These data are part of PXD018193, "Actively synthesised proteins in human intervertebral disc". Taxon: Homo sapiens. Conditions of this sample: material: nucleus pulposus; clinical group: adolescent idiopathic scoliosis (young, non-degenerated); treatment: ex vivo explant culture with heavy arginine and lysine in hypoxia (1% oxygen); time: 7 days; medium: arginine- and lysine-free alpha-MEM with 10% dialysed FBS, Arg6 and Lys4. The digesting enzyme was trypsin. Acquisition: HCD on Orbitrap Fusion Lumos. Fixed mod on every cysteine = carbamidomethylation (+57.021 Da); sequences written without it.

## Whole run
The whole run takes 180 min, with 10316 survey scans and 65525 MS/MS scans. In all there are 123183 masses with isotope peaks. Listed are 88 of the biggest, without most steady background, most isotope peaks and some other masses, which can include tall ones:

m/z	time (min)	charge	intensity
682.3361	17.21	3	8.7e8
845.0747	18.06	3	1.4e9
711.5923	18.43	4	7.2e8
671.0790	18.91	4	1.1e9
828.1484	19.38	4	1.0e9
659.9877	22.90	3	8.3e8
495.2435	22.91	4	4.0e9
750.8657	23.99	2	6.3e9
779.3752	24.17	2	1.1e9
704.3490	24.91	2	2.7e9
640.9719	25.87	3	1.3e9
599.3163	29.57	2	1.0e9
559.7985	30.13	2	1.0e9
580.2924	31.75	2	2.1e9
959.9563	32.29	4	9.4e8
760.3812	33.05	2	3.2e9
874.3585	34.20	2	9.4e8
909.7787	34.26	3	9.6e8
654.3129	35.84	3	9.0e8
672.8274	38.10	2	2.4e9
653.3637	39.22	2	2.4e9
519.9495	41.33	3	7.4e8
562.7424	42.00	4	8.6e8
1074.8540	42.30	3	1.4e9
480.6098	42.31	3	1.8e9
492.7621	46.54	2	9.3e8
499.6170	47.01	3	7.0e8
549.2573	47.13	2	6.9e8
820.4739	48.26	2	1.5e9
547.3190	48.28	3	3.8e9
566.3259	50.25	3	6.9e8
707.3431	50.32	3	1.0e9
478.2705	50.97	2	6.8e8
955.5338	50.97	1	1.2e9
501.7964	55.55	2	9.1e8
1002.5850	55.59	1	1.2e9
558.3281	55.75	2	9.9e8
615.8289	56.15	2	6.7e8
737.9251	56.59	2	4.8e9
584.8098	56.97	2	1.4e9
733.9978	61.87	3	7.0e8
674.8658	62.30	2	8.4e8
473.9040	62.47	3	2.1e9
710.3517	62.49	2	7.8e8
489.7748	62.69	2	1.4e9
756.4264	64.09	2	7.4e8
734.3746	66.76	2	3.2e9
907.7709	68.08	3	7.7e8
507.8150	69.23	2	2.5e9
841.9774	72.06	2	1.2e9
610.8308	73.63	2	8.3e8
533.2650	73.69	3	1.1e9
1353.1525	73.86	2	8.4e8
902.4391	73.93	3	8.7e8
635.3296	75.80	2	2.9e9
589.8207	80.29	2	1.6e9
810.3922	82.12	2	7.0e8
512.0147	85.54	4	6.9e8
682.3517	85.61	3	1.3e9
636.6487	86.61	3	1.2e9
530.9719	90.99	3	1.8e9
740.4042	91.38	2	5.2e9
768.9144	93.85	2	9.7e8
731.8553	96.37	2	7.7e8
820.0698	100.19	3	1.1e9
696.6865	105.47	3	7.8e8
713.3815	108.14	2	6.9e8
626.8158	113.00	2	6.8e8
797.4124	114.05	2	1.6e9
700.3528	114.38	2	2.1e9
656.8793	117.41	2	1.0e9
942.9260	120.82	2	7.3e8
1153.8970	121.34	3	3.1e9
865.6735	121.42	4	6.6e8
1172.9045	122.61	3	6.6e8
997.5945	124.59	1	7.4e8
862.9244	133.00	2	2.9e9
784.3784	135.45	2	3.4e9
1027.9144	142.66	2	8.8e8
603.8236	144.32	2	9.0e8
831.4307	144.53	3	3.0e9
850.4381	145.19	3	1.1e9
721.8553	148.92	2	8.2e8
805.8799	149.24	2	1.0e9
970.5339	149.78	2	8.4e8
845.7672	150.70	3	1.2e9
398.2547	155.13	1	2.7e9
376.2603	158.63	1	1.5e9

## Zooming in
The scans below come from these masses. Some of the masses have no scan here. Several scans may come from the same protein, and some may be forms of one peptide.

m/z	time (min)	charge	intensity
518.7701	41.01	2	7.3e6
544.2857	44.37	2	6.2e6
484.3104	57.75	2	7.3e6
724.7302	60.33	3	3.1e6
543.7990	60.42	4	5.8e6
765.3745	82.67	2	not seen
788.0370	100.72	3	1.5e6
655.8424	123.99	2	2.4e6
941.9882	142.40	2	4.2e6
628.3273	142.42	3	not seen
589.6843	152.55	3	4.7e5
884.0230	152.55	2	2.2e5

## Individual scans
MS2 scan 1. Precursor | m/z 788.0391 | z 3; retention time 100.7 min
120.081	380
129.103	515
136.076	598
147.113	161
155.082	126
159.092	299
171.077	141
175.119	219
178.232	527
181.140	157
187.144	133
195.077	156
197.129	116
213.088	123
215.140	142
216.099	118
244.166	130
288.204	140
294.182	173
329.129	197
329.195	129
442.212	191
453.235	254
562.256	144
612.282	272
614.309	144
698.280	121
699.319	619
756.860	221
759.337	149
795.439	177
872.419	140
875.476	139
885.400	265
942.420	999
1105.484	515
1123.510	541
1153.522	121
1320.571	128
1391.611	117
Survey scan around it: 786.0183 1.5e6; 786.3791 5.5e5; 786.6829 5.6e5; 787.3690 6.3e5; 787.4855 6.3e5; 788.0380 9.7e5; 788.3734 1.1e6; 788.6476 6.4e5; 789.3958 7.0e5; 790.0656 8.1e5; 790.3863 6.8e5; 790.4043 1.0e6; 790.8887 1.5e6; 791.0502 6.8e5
Peptide matches:
* LTESPCALVASQYGWSGNMER[Label:13C(6)] (confidence 99%)
Marked peaks:
120.081	380	n/a
129.103	515	n/a
136.076	598	imm. Y
147.113	161	n/a
155.082	126	n/a
159.092	299	imm. W
171.077	141	n/a
175.119	219	n/a
178.232	527	n/a
181.140	157	y1
187.144	133	a2
195.077	156	n/a
197.129	116	b2-H2O
213.088	123	n/a
215.140	142	b2
216.099	118	SQ internal
244.166	130	n/a
288.204	140	n/a
294.182	173	n/a
329.129	197	PCA internal
329.195	129	n/a
442.212	191	PCAL internal
453.235	254	n/a
562.256	144	n/a
612.282	272	y5
614.309	144	n/a
698.280	121	n/a
699.319	619	y6
756.860	221	n/a
759.337	149	b7
795.439	177	n/a
872.419	140	b8
875.476	139	n/a
885.400	265	y7
942.420	999	y8
1105.484	515	y9
1123.510	541	n/a
1153.522	121	n/a
1320.571	128	y11
1391.611	117	y12

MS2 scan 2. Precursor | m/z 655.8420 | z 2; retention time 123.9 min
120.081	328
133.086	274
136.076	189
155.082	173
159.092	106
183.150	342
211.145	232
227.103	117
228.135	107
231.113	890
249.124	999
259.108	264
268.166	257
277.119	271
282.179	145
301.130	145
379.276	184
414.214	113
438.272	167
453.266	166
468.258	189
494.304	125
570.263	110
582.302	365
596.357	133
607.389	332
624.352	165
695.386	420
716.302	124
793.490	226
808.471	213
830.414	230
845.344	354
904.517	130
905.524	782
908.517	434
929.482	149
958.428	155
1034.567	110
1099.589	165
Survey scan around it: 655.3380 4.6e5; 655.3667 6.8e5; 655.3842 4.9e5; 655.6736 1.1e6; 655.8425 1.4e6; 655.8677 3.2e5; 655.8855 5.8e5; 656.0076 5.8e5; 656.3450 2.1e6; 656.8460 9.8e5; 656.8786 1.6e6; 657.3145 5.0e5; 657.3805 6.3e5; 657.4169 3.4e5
Peptide matches:
* EFEPLLNWMK[Label:2H(4)] (confidence 99%)
Marked peaks:
120.081	328	imm. F
133.086	274	n/a
136.076	189	n/a
155.082	173	n/a
159.092	106	imm. W
183.150	342	PL-CO internal
211.145	232	PL internal
227.103	117	EP internal
228.135	107	LN internal
231.113	890	n/a
249.124	999	a2
259.108	264	b2-H2O
268.166	257	n/a
277.119	271	b2
282.179	145	y2
301.130	145	NW internal
379.276	184	n/a
414.214	113	LNW internal
438.272	167	PLLN internal
453.266	166	y7²⁺
468.258	189	y3
494.304	125	n/a
570.263	110	n/a
582.302	365	y4
596.357	133	n/a
607.389	332	n/a
624.352	165	PLLNW internal
695.386	420	y5
716.302	124	n/a
793.490	226	n/a
808.471	213	y6
830.414	230	n/a
845.344	354	n/a
904.517	130	n/a
905.524	782	y7
908.517	434	n/a
929.482	149	n/a
958.428	155	n/a
1034.567	110	y8
1099.589	165	n/a

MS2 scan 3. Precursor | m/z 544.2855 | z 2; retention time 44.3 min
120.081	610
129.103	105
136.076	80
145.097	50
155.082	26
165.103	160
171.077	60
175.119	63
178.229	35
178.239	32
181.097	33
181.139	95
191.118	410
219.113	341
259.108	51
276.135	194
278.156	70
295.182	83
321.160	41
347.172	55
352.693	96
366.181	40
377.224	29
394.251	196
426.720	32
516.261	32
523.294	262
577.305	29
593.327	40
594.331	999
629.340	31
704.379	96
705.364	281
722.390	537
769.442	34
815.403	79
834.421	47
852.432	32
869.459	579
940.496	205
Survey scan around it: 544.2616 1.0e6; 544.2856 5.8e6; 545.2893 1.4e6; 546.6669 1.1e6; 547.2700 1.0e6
Peptide matches:
* FAFQAEVNR[Label:13C(6)] (confidence 99%)
Marked peaks:
120.081	610	imm. F
129.103	105	n/a
136.076	80	n/a
145.097	50	n/a
155.082	26	n/a
165.103	160	n/a
171.077	60	n/a
175.119	63	n/a
178.229	35	n/a
178.239	32	n/a
181.097	33	n/a
181.139	95	y1
191.118	410	a2
219.113	341	b2
259.108	51	n/a
276.135	194	FQ internal
278.156	70	y2-NH3
295.182	83	y2
321.160	41	n/a
347.172	55	AFQ internal
352.693	96	y6-H2O²⁺
366.181	40	b3
377.224	29	y3-NH3
394.251	196	y3
426.720	32	y7-NH3²⁺
516.261	32	n/a
523.294	262	y4
577.305	29	y5-NH3
593.327	40	n/a
594.331	999	y5
629.340	31	n/a
704.379	96	y6-H2O
705.364	281	y6-NH3
722.390	537	y6
769.442	34	n/a
815.403	79	n/a
834.421	47	n/a
852.432	32	y7-NH3
869.459	579	y7
940.496	205	y8

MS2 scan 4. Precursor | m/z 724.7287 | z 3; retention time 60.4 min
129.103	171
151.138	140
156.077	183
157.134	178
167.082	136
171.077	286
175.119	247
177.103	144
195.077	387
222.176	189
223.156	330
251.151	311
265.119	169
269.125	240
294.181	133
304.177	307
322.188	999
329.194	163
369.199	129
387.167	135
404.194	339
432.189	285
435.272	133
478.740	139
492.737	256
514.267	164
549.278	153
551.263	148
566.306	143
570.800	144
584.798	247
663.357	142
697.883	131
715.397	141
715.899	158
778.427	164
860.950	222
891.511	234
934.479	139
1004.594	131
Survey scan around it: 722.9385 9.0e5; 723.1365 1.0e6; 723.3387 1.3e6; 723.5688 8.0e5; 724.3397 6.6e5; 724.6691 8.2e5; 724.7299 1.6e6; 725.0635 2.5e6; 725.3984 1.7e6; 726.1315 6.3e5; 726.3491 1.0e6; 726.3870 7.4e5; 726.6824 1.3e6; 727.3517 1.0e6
Peptide matches:
* AIHIQAENGPHLLVEAEQAK[Label:2H(4)] (confidence 90%)
Marked peaks:
129.103	171	n/a
151.138	140	y1
156.077	183	n/a
157.134	178	a2
167.082	136	n/a
171.077	286	n/a
175.119	247	n/a
177.103	144	n/a
195.077	387	n/a
222.176	189	y2
223.156	330	n/a
251.151	311	n/a
265.119	169	n/a
269.125	240	NGP internal
294.181	133	n/a
304.177	307	b3-H2O
322.188	999	b3
329.194	163	n/a
369.199	129	n/a
387.167	135	n/a
404.194	339	n/a
432.189	285	n/a
435.272	133	b4
478.740	139	n/a
492.737	256	n/a
514.267	164	n/a
549.278	153	n/a
551.263	148	n/a
566.306	143	n/a
570.800	144	n/a
584.798	247	b11²⁺
663.357	142	y18³⁺
697.883	131	b13²⁺
715.397	141	n/a
715.899	158	n/a
778.427	164	y7
860.950	222	y16-NH3²⁺
891.511	234	y8
934.479	139	b9
1004.594	131	y9

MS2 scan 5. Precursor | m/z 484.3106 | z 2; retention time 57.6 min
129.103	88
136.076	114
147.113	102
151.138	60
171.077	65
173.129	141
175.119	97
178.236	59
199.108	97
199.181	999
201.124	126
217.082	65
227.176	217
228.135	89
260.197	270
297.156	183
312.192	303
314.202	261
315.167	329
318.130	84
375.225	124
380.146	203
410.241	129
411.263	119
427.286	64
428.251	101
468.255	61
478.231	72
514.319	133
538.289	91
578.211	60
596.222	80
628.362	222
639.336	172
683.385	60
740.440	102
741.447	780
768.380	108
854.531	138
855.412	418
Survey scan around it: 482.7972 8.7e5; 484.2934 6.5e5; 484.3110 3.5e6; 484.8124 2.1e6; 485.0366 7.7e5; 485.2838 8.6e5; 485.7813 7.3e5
Peptide matches:
* LIINSLYK[Label:2H(4)] (confidence 99%)
Marked peaks:
129.103	88	n/a
136.076	114	imm. Y
147.113	102	n/a
151.138	60	y1
171.077	65	n/a
173.129	141	SL-CO internal
175.119	97	n/a
178.236	59	n/a
199.108	97	n/a
199.181	999	a2
201.124	126	SL internal
217.082	65	n/a
227.176	217	b2
228.135	89	IN internal
260.197	270	n/a
297.156	183	INS-H2O internal
312.192	303	n/a
314.202	261	y2
315.167	329	INS internal
318.130	84	n/a
375.225	124	n/a
380.146	203	n/a
410.241	129	n/a
411.263	119	n/a
427.286	64	y3
428.251	101	IINS internal
468.255	61	n/a
478.231	72	NSLY internal
514.319	133	y4
538.289	91	n/a
578.211	60	n/a
596.222	80	n/a
628.362	222	y5
639.336	172	n/a
683.385	60	n/a
740.440	102	n/a
741.447	780	y6
768.380	108	n/a
854.531	138	y7
855.412	418	n/a

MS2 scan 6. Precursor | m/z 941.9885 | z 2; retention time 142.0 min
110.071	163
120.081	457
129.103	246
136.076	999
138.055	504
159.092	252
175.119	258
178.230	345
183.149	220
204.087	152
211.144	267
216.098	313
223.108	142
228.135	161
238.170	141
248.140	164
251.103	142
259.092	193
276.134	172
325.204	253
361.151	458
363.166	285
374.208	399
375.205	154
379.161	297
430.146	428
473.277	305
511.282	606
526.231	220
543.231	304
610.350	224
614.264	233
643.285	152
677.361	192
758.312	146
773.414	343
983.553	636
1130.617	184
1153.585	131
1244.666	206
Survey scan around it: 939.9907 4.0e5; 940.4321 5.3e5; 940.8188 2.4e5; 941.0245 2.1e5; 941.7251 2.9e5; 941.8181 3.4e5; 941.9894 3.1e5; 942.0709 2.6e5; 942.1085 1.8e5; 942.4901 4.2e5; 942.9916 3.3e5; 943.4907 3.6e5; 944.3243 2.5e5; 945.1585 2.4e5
Peptide matches:
* YSQFINFPIYVWSSK[Label:2H(4)] (confidence 99%)
Marked peaks:
110.071	163	n/a
120.081	457	imm. F
129.103	246	n/a
136.076	999	imm. Y
138.055	504	n/a
159.092	252	imm. W
175.119	258	n/a
178.230	345	n/a
183.149	220	PI-CO internal
204.087	152	n/a
211.144	267	PI internal
216.098	313	SQ internal
223.108	142	a2
228.135	161	IN internal
238.170	141	y2
248.140	164	QF-CO internal
251.103	142	b2
259.092	193	n/a
276.134	172	QF internal
325.204	253	y3
361.151	458	b3-H2O
363.166	285	SQF internal
374.208	399	PIY internal
375.205	154	FIN internal
379.161	297	b3
430.146	428	n/a
473.277	305	PIYV internal
511.282	606	y4
526.231	220	b4
543.231	304	n/a
610.350	224	y5
614.264	233	n/a
643.285	152	n/a
677.361	192	n/a
758.312	146	n/a
773.414	343	y6
983.553	636	y8
1130.617	184	y9
1153.585	131	n/a
1244.666	206	y10

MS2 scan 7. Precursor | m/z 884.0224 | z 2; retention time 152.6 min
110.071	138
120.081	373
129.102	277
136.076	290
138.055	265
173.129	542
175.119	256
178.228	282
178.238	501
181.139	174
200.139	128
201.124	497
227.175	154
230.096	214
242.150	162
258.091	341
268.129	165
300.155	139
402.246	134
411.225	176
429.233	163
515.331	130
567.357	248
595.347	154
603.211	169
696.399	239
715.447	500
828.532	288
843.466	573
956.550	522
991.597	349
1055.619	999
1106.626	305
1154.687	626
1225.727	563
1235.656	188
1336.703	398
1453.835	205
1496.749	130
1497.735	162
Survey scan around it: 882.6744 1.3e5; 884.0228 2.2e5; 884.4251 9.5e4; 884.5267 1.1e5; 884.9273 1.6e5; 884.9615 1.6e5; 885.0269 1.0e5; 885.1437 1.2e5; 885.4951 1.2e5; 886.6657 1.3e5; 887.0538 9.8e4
Peptide matches:
* TVLDLAVVLFETATLR[Label:13C(6)] (confidence 99%)
Marked peaks:
110.071	138	n/a
120.081	373	imm. F
129.102	277	n/a
136.076	290	n/a
138.055	265	n/a
173.129	542	a2
175.119	256	n/a
178.228	282	n/a
178.238	501	n/a
181.139	174	y1
200.139	128	n/a
201.124	497	b2
227.175	154	n/a
230.096	214	n/a
242.150	162	n/a
258.091	341	n/a
268.129	165	n/a
300.155	139	DLA internal
402.246	134	n/a
411.225	176	b4-H2O
429.233	163	b4
515.331	130	n/a
567.357	248	y5
595.347	154	b6-H2O
603.211	169	n/a
696.399	239	y6
715.447	500	n/a
828.532	288	n/a
843.466	573	y7
956.550	522	y8
991.597	349	n/a
1055.619	999	y9
1106.626	305	n/a
1154.687	626	y10
1225.727	563	y11
1235.656	188	n/a
1336.703	398	n/a
1453.835	205	y13
1496.749	130	n/a
1497.735	162	n/a

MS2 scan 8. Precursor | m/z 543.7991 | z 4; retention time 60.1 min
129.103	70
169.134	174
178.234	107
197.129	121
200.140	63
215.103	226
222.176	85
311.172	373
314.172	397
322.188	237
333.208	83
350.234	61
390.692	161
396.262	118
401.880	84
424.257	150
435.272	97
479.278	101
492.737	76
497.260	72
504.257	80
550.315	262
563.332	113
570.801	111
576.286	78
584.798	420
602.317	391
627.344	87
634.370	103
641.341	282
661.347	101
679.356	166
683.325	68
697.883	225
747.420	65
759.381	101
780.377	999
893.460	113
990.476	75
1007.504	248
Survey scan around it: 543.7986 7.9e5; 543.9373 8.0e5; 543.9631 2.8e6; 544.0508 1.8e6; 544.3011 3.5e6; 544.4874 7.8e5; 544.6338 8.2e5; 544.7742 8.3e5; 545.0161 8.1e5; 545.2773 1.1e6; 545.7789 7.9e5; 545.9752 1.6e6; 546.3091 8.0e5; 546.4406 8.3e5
The same neutral mass as scan 4, in a different charge state and at about the same time. Shared peaks include scan 4's b3, b4, b11²⁺, b13²⁺ and y2.
Peptide matches:
* AIHIQAENGPHLLVEAEQAK[Label:2H(4)] (confidence 99%)
Marked peaks:
129.103	70	n/a
169.134	174	n/a
178.234	107	n/a
197.129	121	n/a
200.140	63	n/a
215.103	226	n/a
222.176	85	y2
311.172	373	n/a
314.172	397	n/a
322.188	237	b3
333.208	83	y3-NH3
350.234	61	y3
390.692	161	n/a
396.262	118	n/a
401.880	84	n/a
424.257	150	n/a
435.272	97	b4
479.278	101	y4
492.737	76	n/a
497.260	72	n/a
504.257	80	n/a
550.315	262	y5
563.332	113	b5
570.801	111	n/a
576.286	78	b11-NH3²⁺
584.798	420	b11²⁺
602.317	391	n/a
627.344	87	n/a
634.370	103	b6
641.341	282	b12²⁺
661.347	101	y6-H2O
679.356	166	y6
683.325	68	n/a
697.883	225	b13²⁺
747.420	65	b14²⁺
759.381	101	n/a
780.377	999	n/a
893.460	113	n/a
990.476	75	n/a
1007.504	248	n/a

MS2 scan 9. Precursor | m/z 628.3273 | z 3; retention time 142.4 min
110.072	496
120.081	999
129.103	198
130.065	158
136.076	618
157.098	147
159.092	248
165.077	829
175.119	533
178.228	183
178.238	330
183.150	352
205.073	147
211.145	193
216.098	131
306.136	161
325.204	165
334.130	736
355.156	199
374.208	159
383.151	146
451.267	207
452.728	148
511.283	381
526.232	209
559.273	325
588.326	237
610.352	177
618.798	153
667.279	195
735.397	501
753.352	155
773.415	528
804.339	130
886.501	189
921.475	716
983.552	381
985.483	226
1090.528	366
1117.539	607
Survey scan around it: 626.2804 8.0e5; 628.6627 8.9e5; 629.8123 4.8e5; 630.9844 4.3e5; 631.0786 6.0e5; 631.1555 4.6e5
Same neutral mass as scan 6, at another charge and at about the same time. Recurring here: scan 6's b4, y3, y4, y5, y6 and y8.
Peptide matches:
* YSQFINFPIYVWSSK[Label:2H(4)] (confidence 99%)
Marked peaks:
110.072	496	n/a
120.081	999	imm. F
129.103	198	n/a
130.065	158	n/a
136.076	618	imm. Y
157.098	147	n/a
159.092	248	imm. W
165.077	829	n/a
175.119	533	n/a
178.228	183	n/a
178.238	330	n/a
183.150	352	n/a
205.073	147	n/a
211.145	193	n/a
216.098	131	n/a
306.136	161	n/a
325.204	165	y3
334.130	736	n/a
355.156	199	n/a
374.208	159	PIY internal
383.151	146	n/a
451.267	207	n/a
452.728	148	n/a
511.283	381	y4
526.232	209	b4
559.273	325	n/a
588.326	237	n/a
610.352	177	y5
618.798	153	n/a
667.279	195	n/a
735.397	501	n/a
753.352	155	b6
773.415	528	y6
804.339	130	n/a
886.501	189	y7
921.475	716	n/a
983.552	381	y8
985.483	226	n/a
1090.528	366	n/a
1117.539	607	n/a

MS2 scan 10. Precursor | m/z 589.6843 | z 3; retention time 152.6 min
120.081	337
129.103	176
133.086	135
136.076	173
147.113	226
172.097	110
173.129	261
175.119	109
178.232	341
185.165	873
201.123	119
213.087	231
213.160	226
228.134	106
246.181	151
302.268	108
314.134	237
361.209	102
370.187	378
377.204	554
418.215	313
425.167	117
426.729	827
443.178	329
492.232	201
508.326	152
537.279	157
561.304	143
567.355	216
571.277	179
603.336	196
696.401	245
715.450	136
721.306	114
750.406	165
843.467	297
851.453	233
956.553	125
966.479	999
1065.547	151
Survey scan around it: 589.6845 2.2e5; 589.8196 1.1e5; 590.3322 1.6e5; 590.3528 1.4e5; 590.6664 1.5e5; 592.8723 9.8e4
The same neutral mass as scan 7, in a different charge state and at about the same time. Recurring here: scan 7's b2, y5, y6, y7 and y8.
Peptide matches:
* TVLDLAVVLFETATLR[Label:13C(6)] (confidence 90%)
Marked peaks:
120.081	337	imm. F
129.103	176	n/a
133.086	135	n/a
136.076	173	n/a
147.113	226	n/a
172.097	110	n/a
173.129	261	a2
175.119	109	n/a
178.232	341	n/a
185.165	873	n/a
201.123	119	b2
213.087	231	n/a
213.160	226	n/a
228.134	106	n/a
246.181	151	n/a
302.268	108	n/a
314.134	237	n/a
361.209	102	n/a
370.187	378	n/a
377.204	554	n/a
418.215	313	n/a
425.167	117	n/a
426.729	827	n/a
443.178	329	n/a
492.232	201	n/a
508.326	152	n/a
537.279	157	n/a
561.304	143	n/a
567.355	216	y5
571.277	179	n/a
603.336	196	n/a
696.401	245	y6
715.450	136	n/a
721.306	114	n/a
750.406	165	n/a
843.467	297	y7
851.453	233	n/a
956.553	125	y8
966.479	999	n/a
1065.547	151	n/a

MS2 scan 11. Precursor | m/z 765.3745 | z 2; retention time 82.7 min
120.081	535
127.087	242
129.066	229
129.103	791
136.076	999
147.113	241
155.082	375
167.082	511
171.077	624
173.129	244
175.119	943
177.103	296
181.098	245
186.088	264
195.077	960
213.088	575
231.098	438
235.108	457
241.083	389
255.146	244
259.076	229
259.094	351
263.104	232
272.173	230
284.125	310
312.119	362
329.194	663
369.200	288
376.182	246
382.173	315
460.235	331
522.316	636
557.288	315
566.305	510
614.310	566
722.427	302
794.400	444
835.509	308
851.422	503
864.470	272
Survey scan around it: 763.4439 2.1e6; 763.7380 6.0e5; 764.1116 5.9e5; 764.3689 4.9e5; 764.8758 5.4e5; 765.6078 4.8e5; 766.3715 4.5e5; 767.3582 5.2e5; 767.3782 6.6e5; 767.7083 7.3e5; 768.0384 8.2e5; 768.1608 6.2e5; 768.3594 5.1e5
Peptide matches:
* EEASDYLELDTIK[Label:2H(4)] (confidence 50%)
Marked peaks:
120.081	535	n/a
127.087	242	n/a
129.066	229	n/a
129.103	791	n/a
136.076	999	imm. Y
147.113	241	n/a
155.082	375	n/a
167.082	511	n/a
171.077	624	n/a
173.129	244	n/a
175.119	943	n/a
177.103	296	n/a
181.098	245	n/a
186.088	264	n/a
195.077	960	n/a
213.088	575	n/a
231.098	438	a2
235.108	457	n/a
241.083	389	b2-H2O
255.146	244	n/a
259.076	229	n/a
259.094	351	b2
263.104	232	n/a
272.173	230	n/a
284.125	310	n/a
312.119	362	b3-H2O
329.194	663	n/a
369.200	288	n/a
376.182	246	n/a
382.173	315	n/a
460.235	331	n/a
522.316	636	n/a
557.288	315	n/a
566.305	510	n/a
614.310	566	n/a
722.427	302	y6
794.400	444	n/a
835.509	308	y7
851.422	503	n/a
864.470	272	n/a

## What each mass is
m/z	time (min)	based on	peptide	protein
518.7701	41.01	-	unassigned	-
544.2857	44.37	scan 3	FAFQAEVNR[Label:13C(6)]	HSP90B1
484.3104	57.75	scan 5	LIINSLYK[Label:2H(4)]	HSP90B1
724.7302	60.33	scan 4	AIHIQAENGPHLLVEAEQAK[Label:2H(4)]	HAPLN1
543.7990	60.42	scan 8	AIHIQAENGPHLLVEAEQAK[Label:2H(4)]	HAPLN1
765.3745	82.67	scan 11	EEASDYLELDTIK[Label:2H(4)] (only a guess)	HSP90B1, if the peptide is right
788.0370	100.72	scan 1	LTESPCALVASQYGWSGNMER[Label:13C(6)]	HSP90B1
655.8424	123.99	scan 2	EFEPLLNWMK[Label:2H(4)]	HSP90B1
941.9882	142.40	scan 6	YSQFINFPIYVWSSK[Label:2H(4)]	HSP90B1
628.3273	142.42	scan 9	YSQFINFPIYVWSSK[Label:2H(4)]	HSP90B1
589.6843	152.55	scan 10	TVLDLAVVLFETATLR[Label:13C(6)]	HSP90B1
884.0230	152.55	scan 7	TVLDLAVVLFETATLR[Label:13C(6)]	HSP90B1

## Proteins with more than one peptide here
- Scans 1, 2, 3, 5, 6, 7, 9 and 10: 6 peptides of Endoplasmin (HSP90B1, P14625). These scans cover residues 76-84, 88-95, 271-285, 614-623, 640-660 and 709-724 of its 803 residues. Scan 11 may belong here too.